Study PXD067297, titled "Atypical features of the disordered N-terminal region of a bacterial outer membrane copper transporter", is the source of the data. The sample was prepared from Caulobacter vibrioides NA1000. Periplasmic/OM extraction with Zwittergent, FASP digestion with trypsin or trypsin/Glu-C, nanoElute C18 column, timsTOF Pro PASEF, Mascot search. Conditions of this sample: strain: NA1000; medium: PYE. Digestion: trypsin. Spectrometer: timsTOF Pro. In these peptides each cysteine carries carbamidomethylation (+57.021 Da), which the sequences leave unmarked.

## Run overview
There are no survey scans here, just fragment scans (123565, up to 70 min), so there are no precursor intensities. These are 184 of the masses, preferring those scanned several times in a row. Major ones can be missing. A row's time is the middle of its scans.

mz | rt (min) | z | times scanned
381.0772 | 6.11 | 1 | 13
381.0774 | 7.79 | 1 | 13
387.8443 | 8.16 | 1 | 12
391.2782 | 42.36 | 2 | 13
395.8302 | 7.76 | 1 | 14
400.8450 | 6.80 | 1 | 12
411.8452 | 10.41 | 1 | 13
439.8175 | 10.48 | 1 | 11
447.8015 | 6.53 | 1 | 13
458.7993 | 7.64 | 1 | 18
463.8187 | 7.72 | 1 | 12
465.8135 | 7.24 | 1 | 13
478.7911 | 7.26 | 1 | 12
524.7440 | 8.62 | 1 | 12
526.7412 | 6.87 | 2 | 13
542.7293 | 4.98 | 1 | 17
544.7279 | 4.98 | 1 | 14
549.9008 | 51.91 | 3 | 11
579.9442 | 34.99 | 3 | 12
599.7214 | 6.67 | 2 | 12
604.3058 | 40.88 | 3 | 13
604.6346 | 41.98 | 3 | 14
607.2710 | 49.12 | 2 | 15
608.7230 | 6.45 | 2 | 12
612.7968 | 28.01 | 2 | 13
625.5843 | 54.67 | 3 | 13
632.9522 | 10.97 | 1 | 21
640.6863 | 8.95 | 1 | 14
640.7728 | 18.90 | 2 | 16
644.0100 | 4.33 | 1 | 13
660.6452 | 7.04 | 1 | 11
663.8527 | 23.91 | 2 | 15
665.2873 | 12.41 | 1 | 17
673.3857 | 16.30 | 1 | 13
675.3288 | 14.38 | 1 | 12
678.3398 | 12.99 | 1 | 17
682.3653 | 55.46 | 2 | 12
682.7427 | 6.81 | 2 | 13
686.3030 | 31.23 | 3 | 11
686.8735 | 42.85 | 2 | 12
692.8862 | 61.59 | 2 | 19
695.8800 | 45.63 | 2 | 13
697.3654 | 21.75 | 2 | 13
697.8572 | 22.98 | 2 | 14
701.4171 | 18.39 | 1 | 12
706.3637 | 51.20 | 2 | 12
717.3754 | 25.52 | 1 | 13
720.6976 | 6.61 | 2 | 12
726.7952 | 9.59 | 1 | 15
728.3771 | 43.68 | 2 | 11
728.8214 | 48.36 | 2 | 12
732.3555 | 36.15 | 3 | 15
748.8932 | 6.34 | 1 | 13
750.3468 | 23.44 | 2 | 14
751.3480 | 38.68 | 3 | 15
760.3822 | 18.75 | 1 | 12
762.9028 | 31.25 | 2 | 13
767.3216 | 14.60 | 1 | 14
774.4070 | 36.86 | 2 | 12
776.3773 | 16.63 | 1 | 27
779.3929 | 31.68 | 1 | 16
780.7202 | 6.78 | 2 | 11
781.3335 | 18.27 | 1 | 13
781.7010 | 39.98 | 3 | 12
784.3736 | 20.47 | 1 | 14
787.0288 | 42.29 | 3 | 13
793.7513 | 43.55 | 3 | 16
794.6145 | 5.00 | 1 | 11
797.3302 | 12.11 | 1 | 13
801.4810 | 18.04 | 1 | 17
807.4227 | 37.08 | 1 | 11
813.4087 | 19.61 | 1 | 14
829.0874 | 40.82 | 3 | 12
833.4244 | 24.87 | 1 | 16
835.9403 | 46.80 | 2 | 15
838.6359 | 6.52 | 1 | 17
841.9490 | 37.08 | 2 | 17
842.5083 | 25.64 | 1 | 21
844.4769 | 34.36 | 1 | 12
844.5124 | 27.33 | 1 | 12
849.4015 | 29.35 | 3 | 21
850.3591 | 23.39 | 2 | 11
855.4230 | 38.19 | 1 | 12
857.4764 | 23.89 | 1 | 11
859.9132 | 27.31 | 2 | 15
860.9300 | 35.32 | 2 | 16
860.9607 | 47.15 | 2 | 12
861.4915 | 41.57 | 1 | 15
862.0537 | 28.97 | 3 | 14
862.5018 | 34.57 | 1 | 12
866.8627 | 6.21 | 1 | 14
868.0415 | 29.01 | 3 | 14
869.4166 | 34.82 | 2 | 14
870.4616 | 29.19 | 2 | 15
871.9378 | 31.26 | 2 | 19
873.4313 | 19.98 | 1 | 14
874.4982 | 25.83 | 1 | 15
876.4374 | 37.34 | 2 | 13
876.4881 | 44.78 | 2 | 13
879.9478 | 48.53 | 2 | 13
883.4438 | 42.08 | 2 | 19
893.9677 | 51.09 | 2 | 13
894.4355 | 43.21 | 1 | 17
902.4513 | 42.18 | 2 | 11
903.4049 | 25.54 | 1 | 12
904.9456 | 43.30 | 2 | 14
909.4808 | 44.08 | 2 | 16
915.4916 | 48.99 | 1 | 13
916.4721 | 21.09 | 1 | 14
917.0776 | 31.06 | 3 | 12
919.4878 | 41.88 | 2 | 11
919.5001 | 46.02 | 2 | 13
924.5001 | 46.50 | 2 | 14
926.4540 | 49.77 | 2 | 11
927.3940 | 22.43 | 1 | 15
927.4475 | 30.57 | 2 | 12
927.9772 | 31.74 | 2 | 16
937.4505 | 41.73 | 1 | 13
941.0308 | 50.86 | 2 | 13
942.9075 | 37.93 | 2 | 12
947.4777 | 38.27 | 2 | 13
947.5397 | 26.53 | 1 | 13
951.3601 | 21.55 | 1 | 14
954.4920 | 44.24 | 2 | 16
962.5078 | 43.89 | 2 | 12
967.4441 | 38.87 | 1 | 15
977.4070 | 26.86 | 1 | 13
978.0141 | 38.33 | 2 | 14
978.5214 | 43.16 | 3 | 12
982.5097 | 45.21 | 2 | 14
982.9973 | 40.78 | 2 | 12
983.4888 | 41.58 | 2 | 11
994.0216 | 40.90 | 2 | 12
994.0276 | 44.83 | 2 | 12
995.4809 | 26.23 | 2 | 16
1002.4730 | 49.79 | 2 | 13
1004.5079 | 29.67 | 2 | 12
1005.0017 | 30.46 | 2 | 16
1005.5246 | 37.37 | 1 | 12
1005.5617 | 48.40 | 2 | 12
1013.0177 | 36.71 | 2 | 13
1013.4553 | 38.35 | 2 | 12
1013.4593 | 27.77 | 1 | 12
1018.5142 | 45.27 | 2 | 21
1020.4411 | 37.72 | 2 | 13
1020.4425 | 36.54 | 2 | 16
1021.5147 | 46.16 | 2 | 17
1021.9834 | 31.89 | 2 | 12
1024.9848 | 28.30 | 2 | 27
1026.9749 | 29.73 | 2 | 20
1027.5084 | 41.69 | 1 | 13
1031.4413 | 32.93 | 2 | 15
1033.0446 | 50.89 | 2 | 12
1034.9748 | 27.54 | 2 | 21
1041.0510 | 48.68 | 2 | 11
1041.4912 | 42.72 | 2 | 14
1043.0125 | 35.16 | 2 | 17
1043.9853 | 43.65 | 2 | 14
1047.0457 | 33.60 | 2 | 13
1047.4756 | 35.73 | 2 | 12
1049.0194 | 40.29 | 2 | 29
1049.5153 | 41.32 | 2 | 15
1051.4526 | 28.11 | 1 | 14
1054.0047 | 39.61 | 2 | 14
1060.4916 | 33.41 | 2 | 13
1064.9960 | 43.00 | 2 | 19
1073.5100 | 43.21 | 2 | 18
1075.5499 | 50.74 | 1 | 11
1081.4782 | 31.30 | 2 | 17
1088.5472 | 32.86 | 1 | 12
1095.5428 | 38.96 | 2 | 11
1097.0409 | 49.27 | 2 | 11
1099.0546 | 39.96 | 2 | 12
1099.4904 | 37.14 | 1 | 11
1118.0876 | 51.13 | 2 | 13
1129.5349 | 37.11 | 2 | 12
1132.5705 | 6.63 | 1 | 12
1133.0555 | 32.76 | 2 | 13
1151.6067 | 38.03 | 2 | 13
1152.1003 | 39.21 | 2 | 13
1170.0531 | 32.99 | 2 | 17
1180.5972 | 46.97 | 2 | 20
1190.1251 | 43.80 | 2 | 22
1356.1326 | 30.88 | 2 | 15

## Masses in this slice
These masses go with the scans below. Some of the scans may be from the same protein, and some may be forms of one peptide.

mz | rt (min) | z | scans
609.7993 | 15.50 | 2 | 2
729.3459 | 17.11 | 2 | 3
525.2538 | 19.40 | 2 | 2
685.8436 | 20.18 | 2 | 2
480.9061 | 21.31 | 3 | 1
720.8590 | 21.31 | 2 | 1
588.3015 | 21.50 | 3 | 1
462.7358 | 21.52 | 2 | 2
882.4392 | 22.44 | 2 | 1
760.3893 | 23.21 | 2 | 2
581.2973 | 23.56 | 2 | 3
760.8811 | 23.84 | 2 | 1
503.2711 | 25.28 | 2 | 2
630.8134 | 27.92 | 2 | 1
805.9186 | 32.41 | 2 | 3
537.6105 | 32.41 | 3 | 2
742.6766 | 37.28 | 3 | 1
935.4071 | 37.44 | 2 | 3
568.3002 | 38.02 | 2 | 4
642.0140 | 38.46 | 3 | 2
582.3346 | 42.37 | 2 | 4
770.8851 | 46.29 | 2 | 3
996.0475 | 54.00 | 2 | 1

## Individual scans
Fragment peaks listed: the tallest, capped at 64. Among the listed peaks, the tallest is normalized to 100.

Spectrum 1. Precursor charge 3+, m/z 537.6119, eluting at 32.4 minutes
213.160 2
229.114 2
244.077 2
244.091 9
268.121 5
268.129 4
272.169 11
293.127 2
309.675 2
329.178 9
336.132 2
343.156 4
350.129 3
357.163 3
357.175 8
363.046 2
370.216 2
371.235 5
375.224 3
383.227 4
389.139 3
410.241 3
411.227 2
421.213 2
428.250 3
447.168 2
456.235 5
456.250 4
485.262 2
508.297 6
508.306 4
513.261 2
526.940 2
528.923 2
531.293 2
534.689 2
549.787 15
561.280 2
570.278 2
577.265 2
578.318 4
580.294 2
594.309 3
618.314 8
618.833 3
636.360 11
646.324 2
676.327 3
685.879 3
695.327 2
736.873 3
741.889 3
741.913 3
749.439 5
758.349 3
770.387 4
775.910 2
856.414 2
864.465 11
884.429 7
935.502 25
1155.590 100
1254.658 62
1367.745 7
Best hit: AGDLVGYADLQHVPR (0.99)
Protein: Glutathione S-transferase (CCNA_01376, A0A0H3C976)
Fragment matches:
mz,ion
213.160,internal-LV
244.091,b3
272.169,y2
329.178,a4
357.175,b4
371.235,y3
375.224,y6^2
428.250,a5
456.250,b5
508.297,y4
513.261,b6
549.787,y9^2
618.833,y11-H2O^2
636.360,y5
676.327,b7
741.889,y13^2
749.439,y6
770.387,y14^2
864.465,y7
935.502,y8
1155.590,y10
1254.658,y11
1367.745,y12

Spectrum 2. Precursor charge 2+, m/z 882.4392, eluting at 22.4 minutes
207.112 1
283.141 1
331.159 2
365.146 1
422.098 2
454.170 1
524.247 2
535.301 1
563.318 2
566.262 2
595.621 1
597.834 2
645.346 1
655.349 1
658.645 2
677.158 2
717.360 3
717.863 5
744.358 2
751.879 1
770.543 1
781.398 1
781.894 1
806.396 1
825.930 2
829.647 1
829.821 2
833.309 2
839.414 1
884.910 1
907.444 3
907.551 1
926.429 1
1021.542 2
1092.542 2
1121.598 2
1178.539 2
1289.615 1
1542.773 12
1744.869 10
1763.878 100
Best hit: DKSPNTTITQ(+0.98)NSLTSR (0.45); alternatively DKSPNTTITQN(+0.98)SLTSR (0.40); alternatively another sequence or form (0.15)
Protein: OAR protein (CCNA_00974, A0A0H3C6X0)
Fragment matches, taking the likeliest candidate:
mz,ion
331.159,b3
524.247,b5-H2O
563.318,y5
717.360,y13^2
744.358,b7
751.879,b14^2
806.396,y7
839.414,b8-H2O
907.444,y8
1121.598,y10
1763.878,p

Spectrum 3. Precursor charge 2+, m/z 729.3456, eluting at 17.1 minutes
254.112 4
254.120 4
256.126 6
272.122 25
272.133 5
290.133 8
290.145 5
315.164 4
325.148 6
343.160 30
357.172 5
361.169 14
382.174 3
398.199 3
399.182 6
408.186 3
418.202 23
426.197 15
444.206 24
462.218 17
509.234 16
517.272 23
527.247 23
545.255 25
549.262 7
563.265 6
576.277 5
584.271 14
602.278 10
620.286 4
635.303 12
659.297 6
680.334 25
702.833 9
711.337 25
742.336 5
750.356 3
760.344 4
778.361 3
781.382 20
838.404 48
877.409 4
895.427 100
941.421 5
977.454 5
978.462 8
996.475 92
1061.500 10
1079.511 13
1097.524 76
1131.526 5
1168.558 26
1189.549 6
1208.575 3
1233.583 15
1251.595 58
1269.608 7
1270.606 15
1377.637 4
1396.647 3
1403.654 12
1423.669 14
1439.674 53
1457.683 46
Best hit: TSTATTGGTYVQDR (0.99)
Protein: OAR protein (CCNA_00974, A0A0H3C6X0)
Fragment matches:
mz,ion
272.122,b3-H2O
272.133,y2-H2O
290.133,b3
290.145,y2
343.160,b4-H2O
361.169,b4
418.202,y3
444.206,b5-H2O
462.218,b5
517.272,y4
545.255,b6-H2O
549.262,y10^2
563.265,b6
576.277,y11-NH3^2
602.278,b7-H2O
620.286,b7
635.303,y12^2
659.297,b8-H2O
680.334,y5
750.356,a9
760.344,b9-H2O
778.361,b9
781.382,y6
838.404,y7
877.409,y8-H2O
895.427,y8
941.421,b10
978.462,y9-H2O
996.475,y9
1079.511,y10-H2O
1097.524,y10
1168.558,b12
1251.595,y12-H2O
1269.608,y12
1457.683,p

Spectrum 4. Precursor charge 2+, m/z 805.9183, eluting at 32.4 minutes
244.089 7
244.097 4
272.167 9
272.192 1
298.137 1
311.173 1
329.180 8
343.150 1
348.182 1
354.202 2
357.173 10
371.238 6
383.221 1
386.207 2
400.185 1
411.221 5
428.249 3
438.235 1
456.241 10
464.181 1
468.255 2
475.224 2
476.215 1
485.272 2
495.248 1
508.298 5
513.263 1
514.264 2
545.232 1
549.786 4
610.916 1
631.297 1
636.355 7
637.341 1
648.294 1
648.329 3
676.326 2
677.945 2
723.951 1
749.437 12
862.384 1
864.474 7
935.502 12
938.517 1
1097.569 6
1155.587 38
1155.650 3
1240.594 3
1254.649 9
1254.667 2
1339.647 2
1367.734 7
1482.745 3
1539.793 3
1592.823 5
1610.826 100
The same neutral mass as scan 1, at another charge and at about the same time. The peaks in common include that scan's y5, y6, y7, y8, y9^2, y10, y11 and y12.
Best hit: AGDLVGYADLQHVPR (0.99)
Protein: Glutathione S-transferase (CCNA_01376, A0A0H3C976)
Fragment matches:
mz,ion
244.089,b3
272.167,y2
329.180,a4
357.173,b4
371.238,y3
428.249,a5
438.235,b5-H2O
456.241,b5
468.255,y8^2
485.272,a6
495.248,b6-H2O
508.298,y4
513.263,b6
549.786,y9^2
636.355,y5
648.329,a7
676.326,b7
749.437,y6
862.384,b9
864.474,y7
935.502,y8
1155.587,y10
1240.594,b12
1254.667,y11
1339.647,b13
1367.734,y12
1482.745,y13
1539.793,y14
1610.826,p

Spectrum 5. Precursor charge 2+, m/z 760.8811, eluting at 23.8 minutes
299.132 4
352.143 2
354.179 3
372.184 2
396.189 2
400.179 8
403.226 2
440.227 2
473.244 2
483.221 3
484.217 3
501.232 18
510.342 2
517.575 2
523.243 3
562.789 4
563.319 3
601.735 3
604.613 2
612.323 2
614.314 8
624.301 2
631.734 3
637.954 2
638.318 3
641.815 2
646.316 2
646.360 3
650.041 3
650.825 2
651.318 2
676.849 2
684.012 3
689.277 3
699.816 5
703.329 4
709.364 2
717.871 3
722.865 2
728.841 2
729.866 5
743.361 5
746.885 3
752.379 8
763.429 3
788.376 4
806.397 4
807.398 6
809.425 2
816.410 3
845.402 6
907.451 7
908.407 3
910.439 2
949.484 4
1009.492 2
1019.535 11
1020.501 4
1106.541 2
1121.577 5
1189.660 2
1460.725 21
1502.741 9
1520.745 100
Best hit: SPNTTITQ(+0.98)NSLTSR (0.45); alternatively SPNTTITQN(+0.98)SLTSR (0.35); alternatively another sequence or form (0.20)
Protein: OAR protein (CCNA_00974, A0A0H3C6X0), if the peptide is right
Fragment matches, taking the likeliest candidate:
mz,ion
299.132,b3
372.184,a4
400.179,b4
483.221,b5-H2O
501.232,b5
563.319,y5
614.314,b6
752.379,p-NH3^2
788.376,y7-H2O
806.397,y7
907.451,y8
1121.577,y10
1520.745,p

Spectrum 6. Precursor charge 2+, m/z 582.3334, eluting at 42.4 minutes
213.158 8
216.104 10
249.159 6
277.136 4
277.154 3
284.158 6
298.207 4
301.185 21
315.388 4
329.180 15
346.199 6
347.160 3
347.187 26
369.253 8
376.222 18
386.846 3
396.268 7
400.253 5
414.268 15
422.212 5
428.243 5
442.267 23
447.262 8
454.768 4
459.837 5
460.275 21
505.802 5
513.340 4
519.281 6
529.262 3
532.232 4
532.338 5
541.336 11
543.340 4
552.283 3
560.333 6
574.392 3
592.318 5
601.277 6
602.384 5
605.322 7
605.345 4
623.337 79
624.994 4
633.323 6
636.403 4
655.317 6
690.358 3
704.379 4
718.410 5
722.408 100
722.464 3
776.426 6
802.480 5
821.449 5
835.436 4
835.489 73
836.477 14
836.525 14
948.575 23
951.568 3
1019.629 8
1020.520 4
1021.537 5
Best hit: SGAILVYLAEK (0.99)
Protein: Glutathione S-transferase (CCNA_01376, A0A0H3C976)
Fragment matches:
mz,ion
213.158,internal-LV
249.159,internal-YL-CO
277.154,internal-YL
301.185,a4
329.180,b4
347.187,y3
376.222,internal-LVY
414.268,a5
442.267,b5
447.262,internal-VYLA
460.275,y4
513.340,a6
541.336,b6
605.322,y5-H2O
623.337,y5
722.408,y6
835.489,y7
948.575,y8
1019.629,y9

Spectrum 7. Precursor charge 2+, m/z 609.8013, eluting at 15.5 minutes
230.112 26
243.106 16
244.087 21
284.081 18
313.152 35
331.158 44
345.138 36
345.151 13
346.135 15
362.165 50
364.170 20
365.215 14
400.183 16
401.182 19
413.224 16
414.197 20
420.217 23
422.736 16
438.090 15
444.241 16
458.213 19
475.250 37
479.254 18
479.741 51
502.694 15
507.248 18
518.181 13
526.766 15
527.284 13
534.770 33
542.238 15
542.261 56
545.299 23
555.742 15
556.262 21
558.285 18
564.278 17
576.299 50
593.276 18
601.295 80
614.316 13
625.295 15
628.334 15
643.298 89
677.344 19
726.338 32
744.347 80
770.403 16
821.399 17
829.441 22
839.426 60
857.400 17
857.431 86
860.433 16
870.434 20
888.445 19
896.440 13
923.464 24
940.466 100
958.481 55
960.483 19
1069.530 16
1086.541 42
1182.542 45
Best hit: DKSPNTTITQN (0.99)
Protein: OAR protein (CCNA_00974, A0A0H3C6X0)
Fragment matches:
mz,ion
230.112,internal-TQ
243.106,y2-H2O
313.152,b3-H2O
331.158,b3
345.138,y3-NH3
362.165,y3
364.170,b7-NH3^2
400.183,internal-SPNT
414.197,internal-PNTT
420.217,b8-H2O^2
444.241,internal-TITQ
475.250,y4
479.741,b9^2
527.284,internal-PNTTI
534.770,b10-H2O^2
542.261,b5
558.285,y5-H2O
576.299,y5
601.295,p-NH3^2
625.295,b6-H2O
643.298,b6
677.344,y6
726.338,b7-H2O
744.347,b7
829.441,a8
839.426,b8-H2O
857.431,b8
870.434,y8-H2O
888.445,y8
940.466,b9-H2O
958.481,b9
1069.530,b10-NH3
1086.541,b10

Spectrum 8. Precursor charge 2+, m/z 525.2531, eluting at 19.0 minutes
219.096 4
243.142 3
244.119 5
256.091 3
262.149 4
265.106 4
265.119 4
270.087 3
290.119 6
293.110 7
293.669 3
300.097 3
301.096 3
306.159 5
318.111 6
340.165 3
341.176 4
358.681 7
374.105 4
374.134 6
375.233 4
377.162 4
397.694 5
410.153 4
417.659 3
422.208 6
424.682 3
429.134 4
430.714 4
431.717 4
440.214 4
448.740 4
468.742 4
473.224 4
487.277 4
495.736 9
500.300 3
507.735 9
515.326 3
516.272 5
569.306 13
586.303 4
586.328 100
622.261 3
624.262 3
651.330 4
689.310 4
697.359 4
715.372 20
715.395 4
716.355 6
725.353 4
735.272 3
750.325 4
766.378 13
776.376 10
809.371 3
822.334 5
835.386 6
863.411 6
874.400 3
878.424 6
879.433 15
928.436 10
Best hit: GNYEPNSLR (0.98)
Protein: OAR protein (CCNA_00974, A0A0H3C6X0)
Fragment matches:
mz,ion
293.669,y5^2
318.111,b3-NH3
375.233,y3
430.714,y7-H2O^2
569.306,y5-NH3
586.328,y5
697.359,y6-H2O
715.372,y6
878.424,y7

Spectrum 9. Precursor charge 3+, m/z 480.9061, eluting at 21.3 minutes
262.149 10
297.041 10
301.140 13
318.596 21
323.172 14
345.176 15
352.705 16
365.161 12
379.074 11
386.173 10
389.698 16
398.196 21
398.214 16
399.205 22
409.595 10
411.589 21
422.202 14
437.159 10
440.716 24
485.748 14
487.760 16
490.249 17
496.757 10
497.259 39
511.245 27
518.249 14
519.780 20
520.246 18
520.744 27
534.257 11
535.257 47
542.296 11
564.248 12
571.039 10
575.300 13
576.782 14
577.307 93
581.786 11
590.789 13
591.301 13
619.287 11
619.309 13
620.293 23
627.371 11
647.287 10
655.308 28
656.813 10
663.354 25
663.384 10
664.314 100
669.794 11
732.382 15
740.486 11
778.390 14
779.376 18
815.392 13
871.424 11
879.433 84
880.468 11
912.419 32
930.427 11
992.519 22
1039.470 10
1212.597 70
Best hit: LDGYITDKHHLE (0.99)
Protein: OAR protein (CCNA_00974, A0A0H3C6X0)
Fragment matches:
mz,ion
323.172,y5-H2O^2
345.176,internal-TDK
389.698,y6^2
398.196,y3
487.760,y8-H2O^2
496.757,y8^2
518.249,internal-DKHH
535.257,y4
581.786,b10-H2O^2
590.789,b10^2
655.308,y11-H2O^2
663.354,y5
664.314,y11^2
778.390,y6
879.433,y7
992.519,y8
1212.597,y10

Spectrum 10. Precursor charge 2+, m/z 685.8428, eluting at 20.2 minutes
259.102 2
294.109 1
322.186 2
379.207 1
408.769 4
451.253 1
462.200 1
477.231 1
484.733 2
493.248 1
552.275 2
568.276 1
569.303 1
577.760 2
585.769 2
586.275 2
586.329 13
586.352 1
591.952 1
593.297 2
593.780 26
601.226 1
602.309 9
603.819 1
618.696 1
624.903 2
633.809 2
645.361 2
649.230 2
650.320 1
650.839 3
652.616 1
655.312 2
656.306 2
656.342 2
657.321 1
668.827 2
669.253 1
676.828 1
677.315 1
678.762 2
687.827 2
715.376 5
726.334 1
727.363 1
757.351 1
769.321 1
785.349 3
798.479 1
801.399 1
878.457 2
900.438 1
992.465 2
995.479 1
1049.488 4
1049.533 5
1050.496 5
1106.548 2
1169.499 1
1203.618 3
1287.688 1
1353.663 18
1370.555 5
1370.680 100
Best hit: ALHGNYEPNSLR (0.99)
Protein: OAR protein (CCNA_00974, A0A0H3C6X0)
Fragment matches:
mz,ion
322.186,b3
379.207,b4
493.248,b5
569.303,y5-NH3
586.329,y5
593.780,y10^2
650.320,y11^2
656.306,b6
676.828,p-H2O^2
677.315,p-NH3^2
715.376,y6
785.349,b7
992.465,y8
1049.488,y9
1050.496,y9 M+1
1370.680,p

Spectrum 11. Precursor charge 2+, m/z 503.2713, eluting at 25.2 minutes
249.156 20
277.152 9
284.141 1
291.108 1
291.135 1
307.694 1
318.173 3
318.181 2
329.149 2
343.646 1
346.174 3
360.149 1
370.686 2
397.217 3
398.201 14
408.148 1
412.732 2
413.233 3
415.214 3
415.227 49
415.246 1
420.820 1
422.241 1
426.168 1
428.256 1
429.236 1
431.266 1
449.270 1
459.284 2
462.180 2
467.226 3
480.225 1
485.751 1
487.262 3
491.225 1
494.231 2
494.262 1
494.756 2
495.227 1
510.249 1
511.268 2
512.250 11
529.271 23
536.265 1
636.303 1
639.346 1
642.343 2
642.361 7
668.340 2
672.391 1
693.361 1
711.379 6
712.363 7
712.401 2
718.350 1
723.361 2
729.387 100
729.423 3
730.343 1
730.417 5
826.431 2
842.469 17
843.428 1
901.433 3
Best hit: YLSLNPNGK (0.99)
Protein: Glutathione S-transferase (CCNA_01376, A0A0H3C976)
Fragment matches:
mz,ion
249.156,a2
277.152,b2
318.181,y3
346.174,b3-H2O
397.217,y4-H2O
398.201,y4-NH3
412.732,y8-H2O^2
413.233,y8-NH3^2
415.227,y4
494.262,p-H2O^2
494.756,p-NH3^2
512.250,y5-NH3
529.271,y5
642.361,y6
711.379,y7-H2O
712.363,y7-NH3
729.387,y7
842.469,y8

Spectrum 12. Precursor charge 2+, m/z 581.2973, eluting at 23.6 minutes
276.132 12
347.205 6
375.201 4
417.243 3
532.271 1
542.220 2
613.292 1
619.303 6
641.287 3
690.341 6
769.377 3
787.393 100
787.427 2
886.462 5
Best hit: AGFVPASDGNVK (0.99)
Protein: OAR protein (CCNA_00974, A0A0H3C6X0)
Fragment matches:
mz,ion
276.132,b3
347.205,a4
375.201,b4
417.243,y4
532.271,y5
542.220,internal-PASDGN
619.303,y6
690.341,y7
769.377,y8-H2O
787.393,y8
886.462,y9

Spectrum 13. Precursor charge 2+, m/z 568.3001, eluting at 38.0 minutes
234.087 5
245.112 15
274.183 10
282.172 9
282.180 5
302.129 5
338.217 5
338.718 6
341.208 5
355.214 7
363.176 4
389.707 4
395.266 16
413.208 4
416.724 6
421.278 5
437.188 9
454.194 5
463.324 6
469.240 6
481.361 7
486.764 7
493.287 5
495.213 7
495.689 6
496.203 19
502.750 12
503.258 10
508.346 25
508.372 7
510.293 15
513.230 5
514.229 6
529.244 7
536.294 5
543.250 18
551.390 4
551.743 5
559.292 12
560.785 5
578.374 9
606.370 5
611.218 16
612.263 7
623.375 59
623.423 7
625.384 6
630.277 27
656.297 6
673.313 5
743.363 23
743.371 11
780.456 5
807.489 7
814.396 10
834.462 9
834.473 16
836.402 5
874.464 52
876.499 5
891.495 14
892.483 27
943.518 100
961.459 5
Best hit: IPAIIDPNGPE (0.98)
Protein: Glutathione S-transferase (CCNA_01376, A0A0H3C976)
Fragment matches:
mz,ion
245.112,y2
282.180,b3
302.129,y3
395.266,b4
495.213,y5-H2O
496.203,y5-NH3
508.346,b5
510.293,internal-PAIID
513.230,y5
559.292,p-H2O^2
623.375,b6
834.473,b8
836.402,y8-H2O
874.464,b9-NH3
891.495,b9

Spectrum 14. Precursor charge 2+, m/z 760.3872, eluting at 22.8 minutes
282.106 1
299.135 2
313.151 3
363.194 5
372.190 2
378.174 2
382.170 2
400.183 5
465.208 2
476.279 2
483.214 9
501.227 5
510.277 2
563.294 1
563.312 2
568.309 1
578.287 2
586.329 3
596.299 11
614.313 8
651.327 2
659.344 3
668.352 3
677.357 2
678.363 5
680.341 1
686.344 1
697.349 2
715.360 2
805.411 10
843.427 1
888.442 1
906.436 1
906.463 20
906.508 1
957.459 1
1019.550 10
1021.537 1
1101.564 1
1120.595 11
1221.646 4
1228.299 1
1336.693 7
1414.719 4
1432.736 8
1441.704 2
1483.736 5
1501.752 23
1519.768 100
Best hit: SPNTTITQNSLTSR (0.99)
Protein: OAR protein (CCNA_00974, A0A0H3C6X0)
Fragment matches:
mz,ion
282.106,b3-NH3
299.135,b3
313.151,internal-PNT
363.194,y3
372.190,a4
382.170,b4-H2O
400.183,b4
476.279,y4
483.214,b5-H2O
501.227,b5
510.277,y9^2
563.312,y5
596.299,b6-H2O
614.313,b6
659.344,y6-H2O
668.352,y12^2
677.357,y6
697.349,b7-H2O
715.360,b7
805.411,y7
843.427,b8
888.442,y8-H2O
906.463,y8
957.459,b9
1019.550,y9
1120.595,y10
1221.646,y11
1414.719,y13-H2O
1432.736,y13
1519.768,p

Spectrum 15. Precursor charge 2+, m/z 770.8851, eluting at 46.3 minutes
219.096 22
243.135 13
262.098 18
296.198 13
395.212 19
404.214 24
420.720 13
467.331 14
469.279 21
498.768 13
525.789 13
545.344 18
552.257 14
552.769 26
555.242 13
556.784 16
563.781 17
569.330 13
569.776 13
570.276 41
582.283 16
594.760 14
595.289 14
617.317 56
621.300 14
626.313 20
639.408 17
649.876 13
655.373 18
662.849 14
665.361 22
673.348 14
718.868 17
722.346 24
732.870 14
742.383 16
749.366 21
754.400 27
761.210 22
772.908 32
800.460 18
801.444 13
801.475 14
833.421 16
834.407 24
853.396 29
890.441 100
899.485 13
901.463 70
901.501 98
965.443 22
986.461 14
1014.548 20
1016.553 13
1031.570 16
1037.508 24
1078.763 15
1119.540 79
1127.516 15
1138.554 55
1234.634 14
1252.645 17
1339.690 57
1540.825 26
Best hit: VGIGAASNYGFTIAAE (0.85); alternatively another sequence or form (0.15)
Protein: OAR protein (CCNA_00974, A0A0H3C6X0)
Fragment matches:
mz,ion
219.096,y2
469.279,b6
833.421,b9
890.441,b10
1037.508,b11
1138.554,b12

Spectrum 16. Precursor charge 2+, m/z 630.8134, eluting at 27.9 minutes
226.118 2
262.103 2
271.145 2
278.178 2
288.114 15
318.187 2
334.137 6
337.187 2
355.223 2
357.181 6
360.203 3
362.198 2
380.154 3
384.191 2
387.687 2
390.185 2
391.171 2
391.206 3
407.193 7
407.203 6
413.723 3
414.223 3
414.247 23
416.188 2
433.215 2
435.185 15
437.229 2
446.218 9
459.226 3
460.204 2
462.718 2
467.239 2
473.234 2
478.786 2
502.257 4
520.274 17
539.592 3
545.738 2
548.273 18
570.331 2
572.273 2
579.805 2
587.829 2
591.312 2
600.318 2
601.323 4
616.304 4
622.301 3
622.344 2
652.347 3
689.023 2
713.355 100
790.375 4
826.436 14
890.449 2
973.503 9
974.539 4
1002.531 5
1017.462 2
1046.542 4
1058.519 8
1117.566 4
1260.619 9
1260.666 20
Best hit: TGQ(+0.98)FLPSDPAAR (0.80); alternatively another sequence or form (0.20)
Protein: Glutathione S-transferase (CCNA_01376, A0A0H3C976), if the peptide is right
Fragment matches:
mz,ion
288.114,b3
334.137,internal-GQ(+0.98)F
357.181,y7^2
407.193,a4
413.723,y8^2
414.223,y8^2 M+1
414.247,y4
435.185,b4
520.274,a5
548.273,b5
616.304,y6
622.301,p-NH3^2
713.355,y7
826.436,y8
973.503,y9
1260.619,p

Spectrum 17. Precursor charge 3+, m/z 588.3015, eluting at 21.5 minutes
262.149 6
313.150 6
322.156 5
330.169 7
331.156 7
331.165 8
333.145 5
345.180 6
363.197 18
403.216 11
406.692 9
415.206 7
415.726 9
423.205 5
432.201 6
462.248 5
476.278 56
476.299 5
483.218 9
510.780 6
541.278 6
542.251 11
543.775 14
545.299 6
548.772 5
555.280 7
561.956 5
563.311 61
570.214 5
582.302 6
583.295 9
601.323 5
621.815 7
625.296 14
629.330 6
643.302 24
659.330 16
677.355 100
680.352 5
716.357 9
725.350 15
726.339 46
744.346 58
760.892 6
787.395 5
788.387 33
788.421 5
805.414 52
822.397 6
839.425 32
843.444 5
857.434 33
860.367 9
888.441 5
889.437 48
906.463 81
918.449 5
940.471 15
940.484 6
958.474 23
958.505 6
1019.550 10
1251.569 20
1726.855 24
Against scan 14, this peptide measures about 243.12 Da heavier. Recurring here: scan 14's y3, y4, y5, y6, y7, y8 and y9. Moved by the same mass: that scan's b3 to 542.251 (b5 here), b4 to 643.302 (b6 here), b5 to 744.346 (b7 here), b6 to 857.434 (b8 here), b7 to 958.474 (b9 here).
Best hit: DKSPNTTITQNSLTSR (0.99)
Protein: OAR protein (CCNA_00974, A0A0H3C6X0)
Fragment matches:
mz,ion
262.149,y2
313.150,b3-H2O
322.156,b6^2
331.165,b3
363.197,y3
403.216,y7^2
476.278,y4
542.251,b5
543.775,b10^2
545.299,y5-H2O
563.311,y5
582.302,p-H2O^3
625.296,b6-H2O
643.302,b6
659.330,y12-H2O^2
677.355,y6
716.357,a7
726.339,b7-H2O
744.346,b7
787.395,y7-H2O
788.387,y7-NH3
805.414,y7
839.425,b8-H2O
857.434,b8
888.441,y8-H2O
889.437,y8-NH3
906.463,y8
940.471,b9-H2O
958.474,b9
1019.550,y9

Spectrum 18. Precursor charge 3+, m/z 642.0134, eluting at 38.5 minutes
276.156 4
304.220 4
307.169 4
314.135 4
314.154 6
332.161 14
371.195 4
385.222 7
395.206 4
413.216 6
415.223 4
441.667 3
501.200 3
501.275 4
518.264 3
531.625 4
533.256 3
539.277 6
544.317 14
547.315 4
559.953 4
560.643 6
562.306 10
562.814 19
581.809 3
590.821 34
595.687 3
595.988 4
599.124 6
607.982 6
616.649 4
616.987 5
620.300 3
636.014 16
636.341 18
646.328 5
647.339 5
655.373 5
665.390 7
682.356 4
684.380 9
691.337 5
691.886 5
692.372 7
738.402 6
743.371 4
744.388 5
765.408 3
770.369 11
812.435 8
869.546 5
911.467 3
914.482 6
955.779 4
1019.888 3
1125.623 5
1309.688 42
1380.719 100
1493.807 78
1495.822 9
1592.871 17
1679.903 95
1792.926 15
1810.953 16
Best hit: LMSVLAEGPLTQHTAVTR (0.99)
Protein: MarR-family transcriptional regulator (CCNA_02270, A0A0H3C9E7)
Fragment matches:
mz,ion
314.154,b3-H2O
332.161,b3
413.216,b4-H2O
531.625,y15^3
544.317,b5
547.315,y5
560.643,y16^3
562.306,y10^2
581.809,y11-H2O^2
590.821,y11^2
636.014,p-H2O^3
636.341,p-NH3^3
682.356,y13-NH3^2
684.380,y6
738.402,y14-H2O^2
744.388,b7
812.435,y7
1309.688,y12
1380.719,y13
1493.807,y14
1592.871,y15
1679.903,y16
1792.926,y17-H2O
1810.953,y17

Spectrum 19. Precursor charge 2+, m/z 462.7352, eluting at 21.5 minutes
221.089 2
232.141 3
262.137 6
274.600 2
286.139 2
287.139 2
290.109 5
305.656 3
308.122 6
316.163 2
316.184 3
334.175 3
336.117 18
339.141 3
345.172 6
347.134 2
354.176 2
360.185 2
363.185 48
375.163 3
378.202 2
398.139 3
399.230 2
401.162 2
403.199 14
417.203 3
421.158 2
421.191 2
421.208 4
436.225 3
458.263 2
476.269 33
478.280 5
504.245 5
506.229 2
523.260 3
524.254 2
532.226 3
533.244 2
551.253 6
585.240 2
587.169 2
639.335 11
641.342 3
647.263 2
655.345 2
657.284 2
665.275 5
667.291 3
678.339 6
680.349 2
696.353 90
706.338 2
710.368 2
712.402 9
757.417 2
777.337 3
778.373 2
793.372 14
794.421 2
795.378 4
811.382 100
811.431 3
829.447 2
Against scan 9, the neutral mass is about 516.24 Da lighter. Moved by the same mass: that scan's y7 to 363.185 (y3 here), y8 to 476.269 (y4 here), y10 to 696.353 (y6 here).
Best hit: LDGYITDK (0.99)
Protein: OAR protein (CCNA_00974, A0A0H3C6X0)
Fragment matches:
mz,ion
262.137,y2
286.139,b3
334.175,internal-GYI
336.117,internal-DGY
345.172,y3-H2O
363.185,y3
378.202,internal-YIT
458.263,y4-H2O
476.269,y4
639.335,y5
678.339,y6-H2O
696.353,y6
793.372,y7-H2O
811.382,y7

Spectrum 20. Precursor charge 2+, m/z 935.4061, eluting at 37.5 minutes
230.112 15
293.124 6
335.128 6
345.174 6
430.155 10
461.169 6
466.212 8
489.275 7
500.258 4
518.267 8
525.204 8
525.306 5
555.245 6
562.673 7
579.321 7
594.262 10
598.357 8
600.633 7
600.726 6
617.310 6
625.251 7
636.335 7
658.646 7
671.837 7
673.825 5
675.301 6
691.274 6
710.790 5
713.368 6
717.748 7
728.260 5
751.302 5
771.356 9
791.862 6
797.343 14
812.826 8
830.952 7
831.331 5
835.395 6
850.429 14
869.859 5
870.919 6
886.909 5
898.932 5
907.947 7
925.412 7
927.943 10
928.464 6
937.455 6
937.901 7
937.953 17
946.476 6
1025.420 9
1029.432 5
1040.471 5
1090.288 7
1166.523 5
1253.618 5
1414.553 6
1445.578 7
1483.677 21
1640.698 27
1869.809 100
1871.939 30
Best hit: SGSNDFTFALHGNYEPN (0.50); alternatively another sequence or form (0.50)
Protein: OAR protein (CCNA_00974, A0A0H3C6X0), if the peptide is right
Fragment matches:
mz,ion
230.112,y2
461.169,b5
691.274,b7-H2O
925.412,y8-H2O
1040.471,b10
1640.698,b15
1869.809,p

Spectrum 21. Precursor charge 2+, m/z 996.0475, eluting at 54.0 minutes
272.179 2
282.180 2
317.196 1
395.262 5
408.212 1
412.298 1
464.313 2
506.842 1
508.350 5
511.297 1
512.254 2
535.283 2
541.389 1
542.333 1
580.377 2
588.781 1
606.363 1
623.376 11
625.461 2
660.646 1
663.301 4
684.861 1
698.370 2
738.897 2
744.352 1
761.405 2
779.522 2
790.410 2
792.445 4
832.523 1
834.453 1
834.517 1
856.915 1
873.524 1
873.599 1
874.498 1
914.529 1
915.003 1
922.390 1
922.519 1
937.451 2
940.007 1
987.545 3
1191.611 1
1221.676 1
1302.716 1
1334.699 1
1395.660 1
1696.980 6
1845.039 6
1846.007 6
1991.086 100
Against scan 13, the neutral mass is about 855.49 Da heavier. Shared peaks include scan 13's b3, b4, b5 and b6.
Best hit: IPAIIDPNGPEGKPIALFE (0.99)
Protein: Glutathione S-transferase (CCNA_01376, A0A0H3C976)
Fragment matches:
mz,ion
282.180,b3
395.262,b4
408.212,y3
508.350,b5
542.333,internal-PIALF
623.376,b6
684.861,y13^2
790.410,y15-NH3^2
792.445,b16^2
874.498,y8
922.519,b18^2
987.545,p-NH3^2
1302.716,b13
1696.980,b17
1991.086,p

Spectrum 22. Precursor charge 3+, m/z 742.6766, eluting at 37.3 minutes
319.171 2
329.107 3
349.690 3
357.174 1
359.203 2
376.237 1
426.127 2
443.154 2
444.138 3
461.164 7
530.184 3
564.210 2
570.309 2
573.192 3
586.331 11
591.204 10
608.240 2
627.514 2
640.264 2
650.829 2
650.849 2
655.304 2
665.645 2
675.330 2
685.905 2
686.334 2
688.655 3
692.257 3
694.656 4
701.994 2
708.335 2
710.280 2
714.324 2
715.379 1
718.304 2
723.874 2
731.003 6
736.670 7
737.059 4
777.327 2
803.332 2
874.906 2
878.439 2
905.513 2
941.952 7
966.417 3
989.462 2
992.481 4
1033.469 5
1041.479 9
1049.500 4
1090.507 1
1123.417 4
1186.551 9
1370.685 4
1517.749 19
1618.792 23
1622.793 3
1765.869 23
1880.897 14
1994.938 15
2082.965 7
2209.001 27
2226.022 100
Relative to scan 10, the neutral mass is about 855.34 Da heavier. Recurring here: scan 10's y5, y6, y8 and y9.
Best hit: SGSNDFTFALHGNYEPNSLR (0.99)
Protein: OAR protein (CCNA_00974, A0A0H3C6X0)
Fragment matches:
mz,ion
329.107,b4-NH3
443.154,b5-H2O
444.138,b5-NH3
461.164,b5
586.331,y5
591.204,b6-NH3
692.257,b7-NH3
715.379,y6
736.670,p-H2O^3
878.439,y7
989.462,y17-NH3^2
992.481,y8
1041.479,y18^2
1049.500,y9
1186.551,y10
1370.685,y12
1517.749,y13
1618.792,y14
1765.869,y15
1880.897,y16
1994.938,y17
2226.022,p

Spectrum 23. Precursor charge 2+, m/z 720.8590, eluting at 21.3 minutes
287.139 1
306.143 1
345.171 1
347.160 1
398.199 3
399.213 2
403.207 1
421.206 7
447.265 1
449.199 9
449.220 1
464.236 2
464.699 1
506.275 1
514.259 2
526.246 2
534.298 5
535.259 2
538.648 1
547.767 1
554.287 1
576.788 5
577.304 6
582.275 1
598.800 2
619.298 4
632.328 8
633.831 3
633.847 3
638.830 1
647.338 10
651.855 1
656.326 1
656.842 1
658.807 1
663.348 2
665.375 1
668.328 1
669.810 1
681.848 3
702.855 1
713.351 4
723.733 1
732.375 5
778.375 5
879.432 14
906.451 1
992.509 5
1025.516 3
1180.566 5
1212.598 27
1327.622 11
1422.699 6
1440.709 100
Same neutral mass as scan 9, at another charge and at about the same time. Recurring here: that scan's y3, y4, y5, y7, y8 and y10.
Best hit: LDGYITDKHHLE (0.99)
Protein: OAR protein (CCNA_00974, A0A0H3C6X0)
Fragment matches:
mz,ion
398.199,y3
421.206,a4
449.199,b4
535.259,y4
582.275,b10-NH3^2
638.830,b11-NH3^2
647.338,b11^2
663.348,y5
778.375,b7
879.432,y7
906.451,b8
992.509,y8
1025.516,b9-H2O
1180.566,b10
1212.598,y10
1327.622,y11
1440.709,p

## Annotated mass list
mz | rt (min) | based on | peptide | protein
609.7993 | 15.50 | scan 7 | DKSPNTTITQN | OAR protein (A0A0H3C6X0)
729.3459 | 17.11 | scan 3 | TSTATTGGTYVQDR | OAR protein (A0A0H3C6X0)
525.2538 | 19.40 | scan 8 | GNYEPNSLR | OAR protein (A0A0H3C6X0)
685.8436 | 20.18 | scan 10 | ALHGNYEPNSLR | OAR protein (A0A0H3C6X0)
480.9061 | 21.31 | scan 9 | LDGYITDKHHLE | OAR protein (A0A0H3C6X0)
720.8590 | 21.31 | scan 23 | LDGYITDKHHLE | OAR protein (A0A0H3C6X0)
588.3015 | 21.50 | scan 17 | DKSPNTTITQNSLTSR | OAR protein (A0A0H3C6X0)
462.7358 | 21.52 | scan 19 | LDGYITDK | OAR protein (A0A0H3C6X0)
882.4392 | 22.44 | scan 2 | DKSPNTTITQ(+0.98)NSLTSR (site uncertain) | OAR protein (A0A0H3C6X0)
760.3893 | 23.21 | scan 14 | SPNTTITQNSLTSR | OAR protein (A0A0H3C6X0)
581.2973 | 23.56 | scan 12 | AGFVPASDGNVK | OAR protein (A0A0H3C6X0)
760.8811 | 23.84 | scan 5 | SPNTTITQ(+0.98)NSLTSR (only a guess) | OAR protein (A0A0H3C6X0), if the peptide is right
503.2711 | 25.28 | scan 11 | YLSLNPNGK | Glutathione S-transferase (A0A0H3C976)
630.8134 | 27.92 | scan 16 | TGQ(+0.98)FLPSDPAAR (uncertain) | Glutathione S-transferase (A0A0H3C976), if the peptide is right
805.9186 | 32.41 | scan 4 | AGDLVGYADLQHVPR | Glutathione S-transferase (A0A0H3C976)
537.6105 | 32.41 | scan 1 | AGDLVGYADLQHVPR | Glutathione S-transferase (A0A0H3C976)
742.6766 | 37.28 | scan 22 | SGSNDFTFALHGNYEPNSLR | OAR protein (A0A0H3C6X0)
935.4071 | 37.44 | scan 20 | SGSNDFTFALHGNYEPN (uncertain) | OAR protein (A0A0H3C6X0), if the peptide is right
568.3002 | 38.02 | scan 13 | IPAIIDPNGPE | Glutathione S-transferase (A0A0H3C976)
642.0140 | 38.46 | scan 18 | LMSVLAEGPLTQHTAVTR | MarR-family transcriptional regulator (A0A0H3C9E7)
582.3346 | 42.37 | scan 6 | SGAILVYLAEK | Glutathione S-transferase (A0A0H3C976)
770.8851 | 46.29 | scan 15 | VGIGAASNYGFTIAAE | OAR protein (A0A0H3C6X0)
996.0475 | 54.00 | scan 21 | IPAIIDPNGPEGKPIALFE | Glutathione S-transferase (A0A0H3C976)

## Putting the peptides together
- Scans 1, 4, 6, 11, 13 and 21: 5 peptides of Glutathione S-transferase (CCNA_01376, A0A0H3C976). These scans cover residues 62-100 and 199-213 of its 234 residues. Scan 16 may belong here too.
- Scans 2, 3, 7, 8, 9, 10, 12, 14, 15, 17, 19, 22 and 23: 11 peptides of OAR protein (CCNA_00974, A0A0H3C6X0). These scans cover residues 106-133, 267-302, 333-346 and 356-367 of its 1055 residues. Scans 5 and 20 may belong here too.